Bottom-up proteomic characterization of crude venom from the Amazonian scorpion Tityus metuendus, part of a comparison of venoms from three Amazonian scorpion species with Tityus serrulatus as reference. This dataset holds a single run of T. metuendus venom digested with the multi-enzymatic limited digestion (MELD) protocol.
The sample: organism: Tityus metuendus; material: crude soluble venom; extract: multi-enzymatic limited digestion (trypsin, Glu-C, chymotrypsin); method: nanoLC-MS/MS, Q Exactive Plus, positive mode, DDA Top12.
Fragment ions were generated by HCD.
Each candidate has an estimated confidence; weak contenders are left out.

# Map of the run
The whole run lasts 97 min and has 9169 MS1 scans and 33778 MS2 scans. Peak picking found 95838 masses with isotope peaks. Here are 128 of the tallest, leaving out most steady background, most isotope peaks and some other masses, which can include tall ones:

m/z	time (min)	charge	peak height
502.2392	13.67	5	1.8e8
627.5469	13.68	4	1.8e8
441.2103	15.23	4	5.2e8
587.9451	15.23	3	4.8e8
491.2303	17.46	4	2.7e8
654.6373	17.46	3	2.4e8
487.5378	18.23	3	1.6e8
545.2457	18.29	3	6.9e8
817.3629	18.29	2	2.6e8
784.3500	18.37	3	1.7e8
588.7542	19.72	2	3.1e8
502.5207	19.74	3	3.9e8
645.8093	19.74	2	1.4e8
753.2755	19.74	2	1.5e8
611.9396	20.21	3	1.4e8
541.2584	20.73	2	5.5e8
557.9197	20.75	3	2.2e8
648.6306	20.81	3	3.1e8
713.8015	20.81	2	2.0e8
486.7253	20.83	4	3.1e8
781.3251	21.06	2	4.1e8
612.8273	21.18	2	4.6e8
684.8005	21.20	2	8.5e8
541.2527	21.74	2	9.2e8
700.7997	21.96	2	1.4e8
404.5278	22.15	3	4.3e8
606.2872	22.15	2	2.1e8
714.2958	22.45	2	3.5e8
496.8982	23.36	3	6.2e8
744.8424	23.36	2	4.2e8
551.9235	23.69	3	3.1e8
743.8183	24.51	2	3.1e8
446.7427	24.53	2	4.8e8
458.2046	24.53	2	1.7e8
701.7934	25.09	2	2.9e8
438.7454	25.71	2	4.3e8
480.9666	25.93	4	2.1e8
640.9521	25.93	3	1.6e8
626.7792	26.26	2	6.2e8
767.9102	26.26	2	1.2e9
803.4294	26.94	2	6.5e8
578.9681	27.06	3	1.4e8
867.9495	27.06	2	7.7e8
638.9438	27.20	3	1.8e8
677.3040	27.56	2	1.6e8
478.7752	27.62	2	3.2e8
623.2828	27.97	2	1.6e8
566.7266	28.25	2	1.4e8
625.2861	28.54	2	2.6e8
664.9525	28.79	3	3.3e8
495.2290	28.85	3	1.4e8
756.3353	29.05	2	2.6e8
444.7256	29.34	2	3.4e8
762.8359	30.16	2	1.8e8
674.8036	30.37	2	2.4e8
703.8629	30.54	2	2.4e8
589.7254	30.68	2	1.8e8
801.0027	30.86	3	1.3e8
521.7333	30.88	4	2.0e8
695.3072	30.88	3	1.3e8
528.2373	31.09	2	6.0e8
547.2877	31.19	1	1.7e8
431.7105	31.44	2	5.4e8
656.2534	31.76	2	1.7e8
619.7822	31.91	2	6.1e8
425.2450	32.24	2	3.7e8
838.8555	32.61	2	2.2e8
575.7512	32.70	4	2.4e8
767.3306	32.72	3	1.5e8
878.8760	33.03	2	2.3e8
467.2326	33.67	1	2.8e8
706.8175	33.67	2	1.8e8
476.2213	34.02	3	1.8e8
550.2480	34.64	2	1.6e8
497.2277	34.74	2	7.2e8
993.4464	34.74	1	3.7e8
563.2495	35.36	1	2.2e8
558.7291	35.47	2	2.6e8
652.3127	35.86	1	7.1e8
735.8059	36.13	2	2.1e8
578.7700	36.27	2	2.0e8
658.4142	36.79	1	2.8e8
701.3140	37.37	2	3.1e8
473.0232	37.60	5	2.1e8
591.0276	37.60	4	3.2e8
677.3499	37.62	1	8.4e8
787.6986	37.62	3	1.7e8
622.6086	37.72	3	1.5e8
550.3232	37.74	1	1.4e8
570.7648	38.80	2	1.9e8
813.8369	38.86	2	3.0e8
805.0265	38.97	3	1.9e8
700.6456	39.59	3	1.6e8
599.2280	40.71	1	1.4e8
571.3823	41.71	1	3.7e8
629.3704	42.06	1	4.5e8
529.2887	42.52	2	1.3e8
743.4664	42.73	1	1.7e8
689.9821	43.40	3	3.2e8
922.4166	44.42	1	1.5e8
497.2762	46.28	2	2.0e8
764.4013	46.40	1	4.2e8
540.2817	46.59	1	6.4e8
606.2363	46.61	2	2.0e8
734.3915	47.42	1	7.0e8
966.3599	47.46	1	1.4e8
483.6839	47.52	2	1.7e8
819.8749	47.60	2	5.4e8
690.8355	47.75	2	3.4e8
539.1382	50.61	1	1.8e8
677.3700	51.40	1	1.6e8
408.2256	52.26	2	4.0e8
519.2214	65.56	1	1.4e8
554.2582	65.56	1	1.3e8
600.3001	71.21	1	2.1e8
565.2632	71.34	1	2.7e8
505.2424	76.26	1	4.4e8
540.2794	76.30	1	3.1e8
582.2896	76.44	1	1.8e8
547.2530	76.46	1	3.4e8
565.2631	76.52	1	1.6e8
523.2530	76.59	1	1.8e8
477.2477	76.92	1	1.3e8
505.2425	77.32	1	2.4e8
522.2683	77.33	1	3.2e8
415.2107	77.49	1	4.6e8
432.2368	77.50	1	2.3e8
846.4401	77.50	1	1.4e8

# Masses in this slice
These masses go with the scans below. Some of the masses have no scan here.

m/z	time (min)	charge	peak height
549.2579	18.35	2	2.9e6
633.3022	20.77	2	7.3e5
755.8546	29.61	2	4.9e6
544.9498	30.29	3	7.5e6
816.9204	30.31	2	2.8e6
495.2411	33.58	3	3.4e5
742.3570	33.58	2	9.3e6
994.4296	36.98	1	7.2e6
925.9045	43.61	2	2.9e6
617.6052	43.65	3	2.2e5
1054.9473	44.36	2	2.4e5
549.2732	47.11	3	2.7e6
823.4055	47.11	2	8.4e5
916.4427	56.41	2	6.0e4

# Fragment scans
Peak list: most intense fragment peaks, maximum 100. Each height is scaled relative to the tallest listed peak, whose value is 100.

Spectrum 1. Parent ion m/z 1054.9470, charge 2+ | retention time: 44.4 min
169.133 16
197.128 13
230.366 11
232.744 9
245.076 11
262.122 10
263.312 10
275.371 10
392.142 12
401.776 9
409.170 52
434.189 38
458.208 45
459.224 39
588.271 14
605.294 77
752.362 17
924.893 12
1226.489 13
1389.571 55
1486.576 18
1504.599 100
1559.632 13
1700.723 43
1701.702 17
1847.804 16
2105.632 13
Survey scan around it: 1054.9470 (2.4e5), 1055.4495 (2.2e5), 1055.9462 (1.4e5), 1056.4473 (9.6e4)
Interpreted peaks:
y_3: 409.170
y_5: 605.294
b_7: 752.362
b_11: 1226.489
b_12: 1389.571
b_13: 1504.599
b_15: 1700.723
b_16: 1847.804
y_2-NH3: 245.076
y_3-NH3: 392.142
y_5-NH3: 588.271
b_13-H2O: 1486.576
int PV-CO: 169.133
int PV: 197.128
int DPVF: 459.224
Best candidate: EESHGIVDNNMYDPVFNE 0.90

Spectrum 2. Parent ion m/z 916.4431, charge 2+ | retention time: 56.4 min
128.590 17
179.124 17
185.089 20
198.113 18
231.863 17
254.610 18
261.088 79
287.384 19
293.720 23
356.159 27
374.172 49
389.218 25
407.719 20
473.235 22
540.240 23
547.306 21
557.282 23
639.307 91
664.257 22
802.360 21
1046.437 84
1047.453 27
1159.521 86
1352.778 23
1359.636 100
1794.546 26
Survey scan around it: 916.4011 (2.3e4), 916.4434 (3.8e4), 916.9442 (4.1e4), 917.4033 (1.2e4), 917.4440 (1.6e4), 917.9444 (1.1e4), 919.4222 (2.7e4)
Interpreted peaks:
y_6: 639.307
y_7: 802.360
y_9: 1046.437
y_10: 1159.521
y_12: 1359.636
b_2: 261.088
b_3: 374.172
b_4: 473.235
b_3-H2O: 356.159
int PS: 185.089
Best candidate: EMLVSILDEYPSEVAH 0.90

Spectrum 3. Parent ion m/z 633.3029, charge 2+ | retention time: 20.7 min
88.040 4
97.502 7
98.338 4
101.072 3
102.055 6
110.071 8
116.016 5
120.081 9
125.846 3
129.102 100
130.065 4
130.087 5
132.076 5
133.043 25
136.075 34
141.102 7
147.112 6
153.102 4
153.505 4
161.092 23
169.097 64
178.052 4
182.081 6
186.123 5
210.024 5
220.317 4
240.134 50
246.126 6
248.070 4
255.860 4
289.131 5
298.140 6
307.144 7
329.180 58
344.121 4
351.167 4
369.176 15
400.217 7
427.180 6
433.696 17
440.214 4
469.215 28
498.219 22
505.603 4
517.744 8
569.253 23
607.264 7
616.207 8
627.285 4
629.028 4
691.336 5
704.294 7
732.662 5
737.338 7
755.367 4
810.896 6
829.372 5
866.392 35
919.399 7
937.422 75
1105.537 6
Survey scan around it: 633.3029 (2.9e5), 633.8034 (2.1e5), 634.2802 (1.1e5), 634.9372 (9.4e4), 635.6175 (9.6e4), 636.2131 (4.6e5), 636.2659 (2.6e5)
Interpreted peaks:
y_2: 161.092
y_4: 329.180
y_5: 400.217
b_2: 169.097
b_3: 240.134
b_4: 369.176
b_5: 498.219
b_6: 569.253
b_8: 737.338
b_9: 866.392
b_10: 937.422
b_4-H2O: 351.167
a_2: 141.102
int PAE: 298.140
int PAEE: 427.180
imm. E: 102.055
Best candidate: APAEEAPAEAPAAA 0.99

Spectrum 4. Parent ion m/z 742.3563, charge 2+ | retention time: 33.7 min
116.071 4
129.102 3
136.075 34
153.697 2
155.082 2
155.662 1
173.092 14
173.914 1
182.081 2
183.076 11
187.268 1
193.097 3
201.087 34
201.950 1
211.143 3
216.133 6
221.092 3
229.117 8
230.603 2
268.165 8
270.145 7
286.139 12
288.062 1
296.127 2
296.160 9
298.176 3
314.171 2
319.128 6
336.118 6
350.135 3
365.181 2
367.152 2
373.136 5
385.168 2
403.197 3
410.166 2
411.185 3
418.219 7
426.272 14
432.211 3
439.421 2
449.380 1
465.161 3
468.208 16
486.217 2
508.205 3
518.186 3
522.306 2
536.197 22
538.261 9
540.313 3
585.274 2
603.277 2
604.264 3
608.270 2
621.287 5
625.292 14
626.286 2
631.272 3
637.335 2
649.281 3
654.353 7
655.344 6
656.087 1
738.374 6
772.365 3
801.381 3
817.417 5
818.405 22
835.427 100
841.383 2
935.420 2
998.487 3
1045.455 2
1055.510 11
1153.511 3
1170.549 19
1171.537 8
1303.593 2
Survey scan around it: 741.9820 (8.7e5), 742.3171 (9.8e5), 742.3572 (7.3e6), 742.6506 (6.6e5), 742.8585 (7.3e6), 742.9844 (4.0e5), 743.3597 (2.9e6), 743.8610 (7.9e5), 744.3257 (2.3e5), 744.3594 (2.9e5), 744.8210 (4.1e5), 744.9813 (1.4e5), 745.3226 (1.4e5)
Interpreted peaks:
y_1: 182.081
y_2: 296.127
y_3: 410.166
y_4: 538.261
y_5: 625.292
y_6: 738.374
y_7: 835.427
y_7(2+): 418.219
y_8: 998.487
y_9: 1055.510
y_10: 1170.549
b_2: 201.087
b_3: 314.171
b_5: 486.217
b_6: 649.281
y_5-NH3: 608.270
y_7-H2O: 817.417
y_7-NH3: 818.405
y_10-NH3: 1153.511
b_2-H2O: 183.076
b_3-H2O: 296.160
b_4-H2O: 411.185
b_5-H2O: 468.208
b_6-H2O: 631.272
a_2: 173.092
a_6: 621.287
int GY-CO: 193.097
int PL: 211.143
int SK: 216.133
int GY: 221.092
int LD: 229.117
int LDG: 286.139
int PLS: 298.176
int DGY: 336.118
int PLSK: 426.272
int PLSKN: 540.313
int PLSKNN: 654.353
imm. Y: 136.075
Best candidate: EALDGYPLSKNNY 0.99

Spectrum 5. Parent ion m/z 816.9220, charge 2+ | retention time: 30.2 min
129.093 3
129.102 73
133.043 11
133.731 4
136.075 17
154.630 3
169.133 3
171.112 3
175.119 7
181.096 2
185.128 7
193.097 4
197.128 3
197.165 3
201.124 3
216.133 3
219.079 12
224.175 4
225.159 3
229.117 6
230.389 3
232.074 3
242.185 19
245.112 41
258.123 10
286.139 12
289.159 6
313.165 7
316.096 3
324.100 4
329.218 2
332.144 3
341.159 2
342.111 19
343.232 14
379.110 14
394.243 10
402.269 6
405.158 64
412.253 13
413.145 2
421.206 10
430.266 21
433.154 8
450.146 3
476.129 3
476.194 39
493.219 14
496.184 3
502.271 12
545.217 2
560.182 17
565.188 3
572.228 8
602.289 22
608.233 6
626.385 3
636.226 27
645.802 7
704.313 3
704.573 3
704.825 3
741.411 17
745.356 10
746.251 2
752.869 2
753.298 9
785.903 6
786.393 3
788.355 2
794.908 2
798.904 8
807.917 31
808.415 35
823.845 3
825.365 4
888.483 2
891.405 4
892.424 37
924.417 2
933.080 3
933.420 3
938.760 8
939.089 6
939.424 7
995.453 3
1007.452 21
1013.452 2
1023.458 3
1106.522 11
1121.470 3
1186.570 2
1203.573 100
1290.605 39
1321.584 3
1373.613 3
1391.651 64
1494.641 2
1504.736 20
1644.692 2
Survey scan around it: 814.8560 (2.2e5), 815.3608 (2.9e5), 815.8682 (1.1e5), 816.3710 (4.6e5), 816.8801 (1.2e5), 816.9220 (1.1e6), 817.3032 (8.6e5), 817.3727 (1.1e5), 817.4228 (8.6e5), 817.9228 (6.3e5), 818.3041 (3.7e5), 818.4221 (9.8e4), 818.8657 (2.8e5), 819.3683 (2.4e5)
Interpreted peaks:
y_1: 175.119
y_2: 289.159
y_4: 502.271
y_6: 745.356
y_7: 892.424
y_8: 1007.452
y_9: 1106.522
y_10: 1203.573
y_10(2+): 602.289
y_11: 1290.605
y_11(2+): 645.802
y_12: 1391.651
y_13: 1504.736
y_13(2+): 752.869
b_2: 242.185
b_3: 343.232
b_4: 430.266
b_6: 626.385
b_7: 741.411
b_8: 888.483
b_2-H2O: 224.175
b_2-NH3: 225.159
b_4-H2O: 412.253
a_4: 402.269
prec-H2O(2+): 807.917
int PV-CO: 169.133
int PV: 197.128
int TSP: 286.139
prec-H2O(2+) isotope: 808.415
Best candidate: KLTSPVDFNENVNR 0.99

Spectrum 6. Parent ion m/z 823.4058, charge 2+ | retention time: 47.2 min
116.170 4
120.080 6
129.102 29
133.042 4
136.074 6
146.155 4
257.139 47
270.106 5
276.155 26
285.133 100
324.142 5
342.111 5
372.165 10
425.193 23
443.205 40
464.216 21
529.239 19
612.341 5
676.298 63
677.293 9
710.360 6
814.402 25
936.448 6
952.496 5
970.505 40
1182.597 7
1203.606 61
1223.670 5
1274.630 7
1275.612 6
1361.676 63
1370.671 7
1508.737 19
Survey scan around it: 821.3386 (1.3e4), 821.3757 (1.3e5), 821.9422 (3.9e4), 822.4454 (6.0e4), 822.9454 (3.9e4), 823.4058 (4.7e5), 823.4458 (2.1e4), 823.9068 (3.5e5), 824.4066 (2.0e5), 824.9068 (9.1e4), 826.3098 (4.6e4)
Interpreted peaks:
y_2: 276.155
y_4: 464.216
y_6: 676.298
y_8: 936.448
y_11: 1203.606
y_12: 1274.630
y_13: 1361.676
y_14: 1508.737
b_2: 285.133
b_3: 372.165
b_4: 443.205
b_7: 710.360
b_9: 970.505
b_11: 1182.597
b_13: 1370.671
b_4-H2O: 425.193
b_9-H2O: 952.496
a_2: 257.139
prec-H2O(2+): 814.402
int PDG: 270.106
int PDGMK: 529.239
imm. F: 120.080
Best candidate: HFSAPGLIFPDGMKE 0.99

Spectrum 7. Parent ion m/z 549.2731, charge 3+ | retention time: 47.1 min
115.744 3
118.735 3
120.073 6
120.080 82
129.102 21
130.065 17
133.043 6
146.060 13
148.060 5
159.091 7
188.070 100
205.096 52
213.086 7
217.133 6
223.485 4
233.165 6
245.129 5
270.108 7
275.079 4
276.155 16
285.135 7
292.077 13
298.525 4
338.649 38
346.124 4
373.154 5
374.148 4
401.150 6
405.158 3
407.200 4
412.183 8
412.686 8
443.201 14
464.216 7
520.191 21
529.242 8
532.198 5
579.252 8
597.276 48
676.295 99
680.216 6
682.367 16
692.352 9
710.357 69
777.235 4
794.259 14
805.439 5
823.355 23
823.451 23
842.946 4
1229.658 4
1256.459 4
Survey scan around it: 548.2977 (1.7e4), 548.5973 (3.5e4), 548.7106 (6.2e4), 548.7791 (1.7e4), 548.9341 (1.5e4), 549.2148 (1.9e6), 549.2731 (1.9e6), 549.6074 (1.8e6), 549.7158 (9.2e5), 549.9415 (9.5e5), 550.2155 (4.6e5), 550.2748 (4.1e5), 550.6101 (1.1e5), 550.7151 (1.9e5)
The same neutral mass as scan 6, at another charge and at about the same time. Recurring here: scan 6's b_2, b_4, b_7, y_2, y_4 and y_6.
Interpreted peaks:
y_1: 148.060
y_2: 276.155
y_3: 407.200
y_4: 464.216
y_5: 579.252
y_6: 676.295
y_6(2+): 338.649
y_7: 823.355
y_7(2+): 412.183
b_2: 285.135
b_4: 443.201
b_6: 597.276
b_7: 710.357
b_8: 823.451
b_7-H2O: 692.352
b_8-H2O: 805.439
a_7: 682.367
int PD: 213.086
int FP-CO: 217.133
int FP: 245.129
int PDG: 270.108
int PDGM: 401.150
int PDGMK: 529.242
imm. F: 120.080
Best candidate: HFSAPGLIFPDGMKE 0.99

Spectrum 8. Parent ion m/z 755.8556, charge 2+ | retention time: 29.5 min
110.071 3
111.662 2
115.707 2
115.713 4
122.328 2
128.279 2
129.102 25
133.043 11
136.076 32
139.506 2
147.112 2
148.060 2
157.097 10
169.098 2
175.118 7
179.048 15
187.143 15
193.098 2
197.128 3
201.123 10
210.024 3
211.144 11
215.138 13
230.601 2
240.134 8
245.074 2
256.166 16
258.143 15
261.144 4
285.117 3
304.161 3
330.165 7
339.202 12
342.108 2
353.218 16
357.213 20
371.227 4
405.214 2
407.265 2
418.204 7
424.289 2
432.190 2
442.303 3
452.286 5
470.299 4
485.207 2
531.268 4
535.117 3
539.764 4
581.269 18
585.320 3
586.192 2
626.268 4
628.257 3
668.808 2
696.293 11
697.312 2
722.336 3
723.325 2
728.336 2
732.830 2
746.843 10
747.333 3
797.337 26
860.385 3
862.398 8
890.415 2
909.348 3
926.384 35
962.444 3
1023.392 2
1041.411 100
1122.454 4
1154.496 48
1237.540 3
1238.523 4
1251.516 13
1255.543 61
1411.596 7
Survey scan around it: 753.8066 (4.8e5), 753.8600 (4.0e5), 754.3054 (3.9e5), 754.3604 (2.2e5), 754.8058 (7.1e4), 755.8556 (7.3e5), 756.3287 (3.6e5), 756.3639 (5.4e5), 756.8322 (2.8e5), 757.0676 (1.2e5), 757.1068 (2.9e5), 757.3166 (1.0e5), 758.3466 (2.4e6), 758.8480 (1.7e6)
Interpreted peaks:
y_1: 175.118
y_2: 304.161
y_3: 418.204
y_4: 581.269
y_5: 696.293
y_6: 797.337
y_7: 926.384
y_8: 1041.411
y_9: 1154.496
y_10: 1255.543
b_2: 157.097
b_3: 256.166
b_4: 357.213
b_5: 470.299
b_6: 585.320
y_8-H2O: 1023.392
y_10-H2O: 1237.540
y_10-NH3: 1238.523
y_11-H2O(2+): 668.808
y_12-H2O(2+): 697.312
b_4-H2O: 339.202
b_5-H2O: 452.286
a_2: 129.102
a_5: 442.303
prec-H2O(2+): 746.843
int TL-CO: 187.143
int TL-H2O: 197.128
int VT: 201.123
int TL: 215.138
int GVT-H2O: 240.134
int DE: 245.074
int GVT: 258.143
int TLD: 330.165
int GVTL: 371.227
imm. Y: 136.076
Best candidate: VGVTLDETDYNER 0.99

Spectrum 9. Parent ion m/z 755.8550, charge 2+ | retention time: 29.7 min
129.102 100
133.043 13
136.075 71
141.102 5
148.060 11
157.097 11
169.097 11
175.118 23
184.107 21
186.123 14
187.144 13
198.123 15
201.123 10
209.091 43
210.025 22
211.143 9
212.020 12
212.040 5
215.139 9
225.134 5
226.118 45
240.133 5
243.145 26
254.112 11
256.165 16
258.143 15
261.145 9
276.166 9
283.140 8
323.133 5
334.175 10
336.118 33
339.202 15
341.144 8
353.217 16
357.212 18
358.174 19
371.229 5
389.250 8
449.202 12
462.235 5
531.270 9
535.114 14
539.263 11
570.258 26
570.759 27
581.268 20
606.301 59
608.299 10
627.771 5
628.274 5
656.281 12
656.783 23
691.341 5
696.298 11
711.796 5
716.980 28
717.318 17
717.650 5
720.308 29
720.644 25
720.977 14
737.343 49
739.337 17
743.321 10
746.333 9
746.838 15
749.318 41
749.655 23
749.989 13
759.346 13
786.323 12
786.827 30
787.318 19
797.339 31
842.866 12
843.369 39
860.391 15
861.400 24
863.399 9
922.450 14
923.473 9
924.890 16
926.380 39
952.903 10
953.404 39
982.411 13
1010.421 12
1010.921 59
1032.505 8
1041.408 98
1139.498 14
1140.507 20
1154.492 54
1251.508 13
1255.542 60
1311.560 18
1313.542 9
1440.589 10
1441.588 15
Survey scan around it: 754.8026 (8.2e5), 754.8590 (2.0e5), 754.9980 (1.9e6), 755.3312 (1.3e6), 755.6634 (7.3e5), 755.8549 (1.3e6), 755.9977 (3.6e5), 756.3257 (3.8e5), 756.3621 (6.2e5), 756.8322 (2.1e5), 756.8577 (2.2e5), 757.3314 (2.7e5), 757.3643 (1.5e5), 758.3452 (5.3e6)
Same precursor as scan 8 and at about the same time. Recurring here: that scan's y_1, y_4, y_5, y_6, y_7, y_8, y_9 and y_10.
Interpreted peaks:
y_1: 175.118
y_4: 581.268
y_5: 696.298
y_6: 797.339
y_7: 926.380
y_8: 1041.408
y_9: 1154.492
y_10: 1255.542
y_10(2+): 628.274
b_2: 157.097
b_3: 256.165
b_4: 357.212
b_4-H2O: 339.202
a_2: 129.102
int GVT-H2O: 240.133
int GVT: 258.143
int GVTL: 371.229
imm. Y: 136.075
Best candidate: VGVTLDETDYNER 0.99

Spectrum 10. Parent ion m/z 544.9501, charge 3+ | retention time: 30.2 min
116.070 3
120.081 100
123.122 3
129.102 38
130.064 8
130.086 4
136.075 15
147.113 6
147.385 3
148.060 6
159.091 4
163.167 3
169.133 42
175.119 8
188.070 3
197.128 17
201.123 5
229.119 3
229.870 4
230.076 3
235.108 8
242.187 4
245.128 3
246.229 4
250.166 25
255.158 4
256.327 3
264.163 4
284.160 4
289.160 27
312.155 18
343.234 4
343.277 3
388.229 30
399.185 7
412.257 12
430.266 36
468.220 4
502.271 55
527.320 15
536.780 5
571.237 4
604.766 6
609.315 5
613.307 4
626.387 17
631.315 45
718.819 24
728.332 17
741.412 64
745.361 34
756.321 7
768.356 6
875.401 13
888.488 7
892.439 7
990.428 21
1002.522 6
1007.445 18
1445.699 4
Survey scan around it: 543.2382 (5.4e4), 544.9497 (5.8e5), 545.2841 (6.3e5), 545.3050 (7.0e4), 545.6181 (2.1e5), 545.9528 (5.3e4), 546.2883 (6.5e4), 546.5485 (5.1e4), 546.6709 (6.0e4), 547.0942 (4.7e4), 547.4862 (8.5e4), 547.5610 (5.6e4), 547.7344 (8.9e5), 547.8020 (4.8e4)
Same neutral mass as scan 5, at another charge and at about the same time. Recurring here: that scan's b_7, b_8, y_1, y_2, y_4, y_6, y_7 and y_8.
Interpreted peaks:
y_1: 175.119
y_2: 289.160
y_3: 388.229
y_4: 502.271
y_5: 631.315
y_6: 745.361
y_7: 892.439
y_8: 1007.445
b_2: 242.187
b_3: 343.234
b_4: 430.266
b_5: 527.320
b_5(2+): 264.163
b_6: 626.387
b_7: 741.412
b_8: 888.488
b_9: 1002.522
y_5-H2O: 613.307
y_6-NH3: 728.332
y_7-NH3: 875.401
y_8-NH3: 990.428
b_4-H2O: 412.257
b_5-H2O(2+): 255.158
int PV-CO: 169.133
int PV: 197.128
int SPV: 284.160
int PVD: 312.155
int SPVD: 399.185
imm. F: 120.081
Best candidate: KLTSPVDFNENVNR 0.99

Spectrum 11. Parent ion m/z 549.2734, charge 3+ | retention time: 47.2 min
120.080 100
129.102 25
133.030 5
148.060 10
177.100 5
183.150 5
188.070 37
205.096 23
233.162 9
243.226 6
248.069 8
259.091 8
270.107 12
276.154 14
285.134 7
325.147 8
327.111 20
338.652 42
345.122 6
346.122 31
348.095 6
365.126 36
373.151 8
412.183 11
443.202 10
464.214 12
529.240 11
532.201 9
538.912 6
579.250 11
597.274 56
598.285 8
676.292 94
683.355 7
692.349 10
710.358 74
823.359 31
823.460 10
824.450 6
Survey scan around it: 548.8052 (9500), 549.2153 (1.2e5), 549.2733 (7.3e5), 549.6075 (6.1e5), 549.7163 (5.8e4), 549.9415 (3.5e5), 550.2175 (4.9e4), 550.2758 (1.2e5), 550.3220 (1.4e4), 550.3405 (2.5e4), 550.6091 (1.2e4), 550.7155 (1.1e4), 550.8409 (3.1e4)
The same precursor as scan 7 and at about the same time. The peaks in common include scan 7's y_1, y_2, y_4, y_5, y_6, y_6(2+), y_7 and y_7(2+).
Interpreted peaks:
y_1: 148.060
y_2: 276.154
y_4: 464.214
y_5: 579.250
y_6: 676.292
y_6(2+): 338.652
y_7: 823.359
y_7(2+): 412.183
b_2: 285.134
b_4: 443.202
b_6: 597.274
b_7: 710.358
b_7-H2O: 692.349
int PDG: 270.107
int PDGMK: 529.240
imm. F: 120.080
Best candidate: HFSAPGLIFPDGMKE 0.99

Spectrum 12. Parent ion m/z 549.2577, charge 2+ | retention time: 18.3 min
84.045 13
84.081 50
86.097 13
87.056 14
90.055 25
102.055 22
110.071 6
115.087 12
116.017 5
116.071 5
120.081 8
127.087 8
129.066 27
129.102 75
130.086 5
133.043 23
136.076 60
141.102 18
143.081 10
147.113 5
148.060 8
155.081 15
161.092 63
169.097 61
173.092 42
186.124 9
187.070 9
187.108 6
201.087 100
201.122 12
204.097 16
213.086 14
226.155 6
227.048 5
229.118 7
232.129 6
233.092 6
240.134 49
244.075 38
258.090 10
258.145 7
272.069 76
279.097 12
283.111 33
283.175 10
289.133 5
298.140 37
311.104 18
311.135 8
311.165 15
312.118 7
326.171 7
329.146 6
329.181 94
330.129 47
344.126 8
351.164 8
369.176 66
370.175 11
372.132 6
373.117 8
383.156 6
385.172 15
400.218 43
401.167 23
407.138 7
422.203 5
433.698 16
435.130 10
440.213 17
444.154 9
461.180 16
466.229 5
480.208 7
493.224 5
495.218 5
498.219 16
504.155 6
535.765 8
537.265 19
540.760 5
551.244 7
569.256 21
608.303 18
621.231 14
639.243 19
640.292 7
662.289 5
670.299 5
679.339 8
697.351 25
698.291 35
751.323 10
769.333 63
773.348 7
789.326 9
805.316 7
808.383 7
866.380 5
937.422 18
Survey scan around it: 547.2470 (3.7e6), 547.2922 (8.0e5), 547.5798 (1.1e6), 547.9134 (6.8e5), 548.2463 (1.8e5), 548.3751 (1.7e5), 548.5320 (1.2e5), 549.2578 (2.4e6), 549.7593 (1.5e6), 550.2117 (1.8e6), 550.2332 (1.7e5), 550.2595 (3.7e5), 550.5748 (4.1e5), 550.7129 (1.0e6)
Relative to scan 3, this peptide measures about 168.09 Da lighter. Recurring here: scan 3's y_2, y_4 and y_5. Shifted by that mass: scan 3's b_4 to 201.087 (b_2 here), b_5 to 330.129 (b_3 here), b_6 to 401.167 (b_4 here), b_8 to 569.256 (b_6 here), b_10 to 769.333 (b_8 here).
Interpreted peaks:
y_1: 90.055
y_2: 161.092
y_3: 232.129
y_4: 329.181
y_5: 400.218
y_8: 697.351
b_2: 201.087
b_3: 330.129
b_4: 401.167
b_5: 498.219
b_6: 569.256
b_8: 769.333
b_9: 866.380
b_10: 937.422
y_2-H2O: 143.081
y_8-H2O: 679.339
b_3-H2O: 312.118
b_4-H2O: 383.156
b_5-H2O: 480.208
b_6-H2O: 551.244
b_8-H2O: 751.323
a_2: 173.092
int APA: 240.134
int EAP: 298.140
int EAPA: 369.176
int PAEAP: 466.229
int PAEAPA: 537.265
imm. E-H2O: 84.045
imm. E: 102.055
Best candidate: AEEAPAEAPAAA 0.99

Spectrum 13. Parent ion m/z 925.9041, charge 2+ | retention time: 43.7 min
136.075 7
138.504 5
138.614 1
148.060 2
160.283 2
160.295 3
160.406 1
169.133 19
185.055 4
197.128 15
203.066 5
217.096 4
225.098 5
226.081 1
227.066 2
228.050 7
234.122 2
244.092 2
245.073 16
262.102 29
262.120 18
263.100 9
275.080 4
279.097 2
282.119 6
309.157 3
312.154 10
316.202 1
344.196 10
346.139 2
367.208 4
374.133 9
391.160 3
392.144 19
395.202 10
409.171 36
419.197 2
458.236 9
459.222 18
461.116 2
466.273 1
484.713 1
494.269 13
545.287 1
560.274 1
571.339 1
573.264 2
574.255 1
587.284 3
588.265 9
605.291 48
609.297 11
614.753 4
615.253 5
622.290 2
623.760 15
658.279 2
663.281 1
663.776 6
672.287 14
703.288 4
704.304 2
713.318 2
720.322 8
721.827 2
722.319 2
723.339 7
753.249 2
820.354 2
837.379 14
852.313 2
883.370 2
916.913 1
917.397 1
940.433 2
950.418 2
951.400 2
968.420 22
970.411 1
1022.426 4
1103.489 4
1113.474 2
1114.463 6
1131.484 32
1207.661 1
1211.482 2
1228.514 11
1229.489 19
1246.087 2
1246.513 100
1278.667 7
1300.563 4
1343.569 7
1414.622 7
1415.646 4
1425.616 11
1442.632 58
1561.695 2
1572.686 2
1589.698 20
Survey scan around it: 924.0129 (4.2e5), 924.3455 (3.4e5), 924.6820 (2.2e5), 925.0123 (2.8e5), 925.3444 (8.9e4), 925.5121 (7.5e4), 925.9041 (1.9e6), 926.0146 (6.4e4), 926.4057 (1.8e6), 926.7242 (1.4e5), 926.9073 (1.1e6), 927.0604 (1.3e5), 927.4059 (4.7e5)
Against scan 1, the neutral mass is about 258.09 Da lighter. Recurring here: that scan's y_3 and y_5. Shifted by that mass: scan 1's b_7 to 494.269 (b_5 here), b_11 to 968.420 (b_9 here), b_12 to 1131.484 (b_10 here), b_13 to 1246.513 (b_11 here), b_15 to 1442.632 (b_13 here).
Interpreted peaks:
y_1: 148.060
y_2: 262.102
y_3: 409.171
y_5: 605.291
y_6: 720.322
b_2: 225.098
b_3: 282.119
b_4: 395.202
b_5: 494.269
b_6: 609.297
b_7: 723.339
b_8: 837.379
b_8(2+): 419.197
b_9: 968.420
b_9(2+): 484.713
b_10: 1131.484
b_11: 1246.513
b_11(2+): 623.760
b_12: 1343.569
b_12(2+): 672.287
b_13: 1442.632
b_13(2+): 721.827
b_14: 1589.698
y_2-H2O: 244.092
y_2-NH3: 245.073
y_3-H2O: 391.160
y_3-NH3: 392.144
y_5-H2O: 587.284
y_5-NH3: 588.265
y_6-NH3: 703.288
b_8-NH3: 820.354
b_9-H2O: 950.418
b_9-NH3: 951.400
b_10-H2O: 1113.474
b_10-NH3: 1114.463
b_11-H2O: 1228.514
b_11-NH3: 1229.489
b_11-H2O(2+): 614.753
b_11-NH3(2+): 615.253
b_12-H2O(2+): 663.281
b_12-NH3(2+): 663.776
b_13-NH3: 1425.616
b_14-NH3: 1572.686
a_4: 367.208
a_5: 466.273
a_9: 940.433
a_10: 1103.489
prec-NH3(2+): 917.397
int PV-CO: 169.133
int PV: 197.128
int YD: 279.097
int DPV: 312.154
int PVF: 344.196
int PVFN: 458.236
int DPVF: 459.222
imm. Y: 136.075
Best candidate: SHGIVDNNMYDPVFNE 0.99

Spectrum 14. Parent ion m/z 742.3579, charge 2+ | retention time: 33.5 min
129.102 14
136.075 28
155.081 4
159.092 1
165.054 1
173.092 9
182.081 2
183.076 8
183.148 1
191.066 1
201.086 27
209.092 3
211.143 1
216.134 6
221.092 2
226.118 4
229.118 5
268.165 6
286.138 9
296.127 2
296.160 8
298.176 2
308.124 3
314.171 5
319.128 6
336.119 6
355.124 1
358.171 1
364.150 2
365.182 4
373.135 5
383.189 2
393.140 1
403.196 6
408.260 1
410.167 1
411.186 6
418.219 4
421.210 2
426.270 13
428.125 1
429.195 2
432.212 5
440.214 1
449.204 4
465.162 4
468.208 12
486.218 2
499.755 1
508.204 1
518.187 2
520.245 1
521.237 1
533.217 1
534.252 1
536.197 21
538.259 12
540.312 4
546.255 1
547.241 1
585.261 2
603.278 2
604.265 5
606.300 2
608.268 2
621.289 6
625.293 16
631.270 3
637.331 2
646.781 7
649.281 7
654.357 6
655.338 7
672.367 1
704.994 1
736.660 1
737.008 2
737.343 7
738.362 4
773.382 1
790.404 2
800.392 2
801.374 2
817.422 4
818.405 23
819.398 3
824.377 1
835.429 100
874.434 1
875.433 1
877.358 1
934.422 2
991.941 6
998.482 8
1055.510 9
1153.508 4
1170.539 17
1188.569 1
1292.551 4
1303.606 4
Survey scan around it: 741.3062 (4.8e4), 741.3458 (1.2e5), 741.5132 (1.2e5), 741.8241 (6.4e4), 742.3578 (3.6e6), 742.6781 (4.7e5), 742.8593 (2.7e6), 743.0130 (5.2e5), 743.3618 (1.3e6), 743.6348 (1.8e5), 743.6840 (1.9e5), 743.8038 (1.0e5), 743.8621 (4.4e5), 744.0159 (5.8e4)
The same precursor as scan 4 and at about the same time. Shared peaks include scan 4's y_3, y_4, y_5, y_7, y_7(2+), y_8, y_9 and y_10.
Interpreted peaks:
y_1: 182.081
y_2: 296.127
y_3: 410.167
y_4: 538.259
y_5: 625.293
y_7: 835.429
y_7(2+): 418.219
y_8: 998.482
y_8(2+): 499.755
y_9: 1055.510
y_10: 1170.539
b_2: 201.086
b_3: 314.171
b_4: 429.195
b_5: 486.218
b_6: 649.281
b_11: 1188.569
y_3-NH3: 393.140
y_4-NH3: 521.237
y_5-NH3: 608.268
y_7-H2O: 817.422
y_7-NH3: 818.405
y_10-NH3: 1153.508
b_2-H2O: 183.076
b_3-H2O: 296.160
b_4-H2O: 411.186
b_5-H2O: 468.208
b_6-H2O: 631.270
a_2: 173.092
a_6: 621.289
int PL-CO: 183.148
int PL: 211.143
int SK: 216.134
int GY: 221.092
int LD: 229.118
int LDG: 286.138
int PLS: 298.176
int DGY: 336.119
int PLSK: 426.270
int LDGY: 449.204
int PLSKN: 540.312
int PLSKNN: 654.357
imm. Y: 136.075
Best candidate: EALDGYPLSKNNY 0.99

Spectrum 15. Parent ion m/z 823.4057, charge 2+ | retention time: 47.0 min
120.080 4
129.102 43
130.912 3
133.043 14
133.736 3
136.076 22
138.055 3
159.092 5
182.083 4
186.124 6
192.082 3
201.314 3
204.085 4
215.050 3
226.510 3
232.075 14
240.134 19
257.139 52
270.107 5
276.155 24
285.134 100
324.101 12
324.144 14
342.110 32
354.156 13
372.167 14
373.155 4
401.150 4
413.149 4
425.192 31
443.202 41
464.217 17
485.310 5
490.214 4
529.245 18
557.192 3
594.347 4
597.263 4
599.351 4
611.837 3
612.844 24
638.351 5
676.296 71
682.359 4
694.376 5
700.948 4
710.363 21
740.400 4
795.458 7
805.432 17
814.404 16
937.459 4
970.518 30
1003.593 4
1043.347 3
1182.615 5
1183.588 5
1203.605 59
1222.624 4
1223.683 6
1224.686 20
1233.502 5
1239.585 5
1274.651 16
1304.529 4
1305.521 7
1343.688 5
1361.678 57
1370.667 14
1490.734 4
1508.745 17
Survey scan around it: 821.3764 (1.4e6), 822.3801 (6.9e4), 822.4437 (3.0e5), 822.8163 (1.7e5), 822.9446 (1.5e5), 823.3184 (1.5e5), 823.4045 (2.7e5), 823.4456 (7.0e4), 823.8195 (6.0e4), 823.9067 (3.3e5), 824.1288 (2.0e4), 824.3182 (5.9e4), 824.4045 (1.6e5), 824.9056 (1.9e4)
Same precursor as scan 6 and at about the same time. Shared peaks include scan 6's b_13, y_2, y_4, y_6, y_11, y_12, y_13 and y_14.
Interpreted peaks:
y_2: 276.155
y_4: 464.217
y_6: 676.296
y_11: 1203.605
y_12: 1274.651
y_13: 1361.678
y_14: 1508.745
b_2: 285.134
b_3: 372.167
b_4: 443.202
b_7: 710.363
b_9: 970.518
b_11: 1182.615
b_13: 1370.667
y_13-H2O: 1343.688
y_14-H2O: 1490.734
b_3-H2O: 354.156
b_4-H2O: 425.192
b_8-H2O: 805.432
a_2: 257.139
prec-H2O(2+): 814.404
int PDG: 270.107
int PDGM: 401.150
int PDGMK: 529.245
imm. F: 120.080
Best candidate: HFSAPGLIFPDGMKE 0.99

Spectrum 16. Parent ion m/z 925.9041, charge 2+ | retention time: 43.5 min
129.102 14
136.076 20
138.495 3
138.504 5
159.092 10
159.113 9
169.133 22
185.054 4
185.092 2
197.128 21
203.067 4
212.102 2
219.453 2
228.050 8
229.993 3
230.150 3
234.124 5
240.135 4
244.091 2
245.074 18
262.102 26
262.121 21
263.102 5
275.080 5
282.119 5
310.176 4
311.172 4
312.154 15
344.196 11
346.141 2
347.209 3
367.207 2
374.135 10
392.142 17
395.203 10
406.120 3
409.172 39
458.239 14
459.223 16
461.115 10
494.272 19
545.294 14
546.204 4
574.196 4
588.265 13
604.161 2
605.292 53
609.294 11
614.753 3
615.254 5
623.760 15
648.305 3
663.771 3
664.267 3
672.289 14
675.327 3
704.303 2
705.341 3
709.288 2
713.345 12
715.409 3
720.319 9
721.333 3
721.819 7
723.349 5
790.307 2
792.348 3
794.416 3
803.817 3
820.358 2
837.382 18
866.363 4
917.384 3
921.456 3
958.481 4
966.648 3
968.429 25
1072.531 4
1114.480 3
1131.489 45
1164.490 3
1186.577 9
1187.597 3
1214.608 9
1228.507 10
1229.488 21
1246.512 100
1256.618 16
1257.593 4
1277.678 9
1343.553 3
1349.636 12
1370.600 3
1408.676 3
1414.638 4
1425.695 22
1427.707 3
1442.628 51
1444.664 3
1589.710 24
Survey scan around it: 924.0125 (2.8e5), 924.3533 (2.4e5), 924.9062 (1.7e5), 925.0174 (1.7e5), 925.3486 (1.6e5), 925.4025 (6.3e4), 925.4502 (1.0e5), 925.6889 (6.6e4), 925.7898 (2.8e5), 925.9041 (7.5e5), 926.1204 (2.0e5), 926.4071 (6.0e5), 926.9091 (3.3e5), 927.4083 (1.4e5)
The same precursor as scan 13 and at about the same time. The peaks in common include that scan's b_12(2+), b_13, b_13(2+), b_14, y_2, y_3, y_5 and y_6.
Interpreted peaks:
y_2: 262.102
y_3: 409.172
y_5: 605.292
y_6: 720.319
b_3: 282.119
b_4: 395.203
b_5: 494.272
b_6: 609.294
b_7: 723.349
b_8: 837.382
b_9: 968.429
b_10: 1131.489
b_11: 1246.512
b_11(2+): 623.760
b_12: 1343.553
b_12(2+): 672.289
b_13: 1442.628
b_13(2+): 721.819
b_14: 1589.710
y_2-H2O: 244.091
y_2-NH3: 245.074
y_3-NH3: 392.142
y_5-NH3: 588.265
y_7-NH3: 866.363
b_7-H2O: 705.341
b_8-NH3: 820.358
b_11-H2O: 1228.507
b_11-NH3: 1229.488
b_11-H2O(2+): 614.753
b_11-NH3(2+): 615.254
b_12-NH3(2+): 663.771
a_4: 367.207
a_13: 1414.638
prec-NH3(2+): 917.384
int PV-CO: 169.133
int PV: 197.128
int DPV: 312.154
int PVF: 344.196
int PVFN: 458.239
int DPVF: 459.223
imm. Y: 136.076
b_12-NH3(2+) isotope: 664.267
Best candidate: SHGIVDNNMYDPVFNE 0.99

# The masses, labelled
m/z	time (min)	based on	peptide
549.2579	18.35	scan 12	AEEAPAEAPAAA
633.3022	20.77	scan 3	APAEEAPAEAPAAA
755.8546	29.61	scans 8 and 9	VGVTLDETDYNER
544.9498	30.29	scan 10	KLTSPVDFNENVNR
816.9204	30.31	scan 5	KLTSPVDFNENVNR
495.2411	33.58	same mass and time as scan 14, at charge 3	EALDGYPLSKNNY
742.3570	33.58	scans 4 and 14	EALDGYPLSKNNY
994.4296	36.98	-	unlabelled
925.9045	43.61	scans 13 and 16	SHGIVDNNMYDPVFNE
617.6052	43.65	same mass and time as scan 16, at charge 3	SHGIVDNNMYDPVFNE
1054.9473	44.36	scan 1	EESHGIVDNNMYDPVFNE
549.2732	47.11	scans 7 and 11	HFSAPGLIFPDGMKE
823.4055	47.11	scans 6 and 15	HFSAPGLIFPDGMKE
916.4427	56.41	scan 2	EMLVSILDEYPSEVAH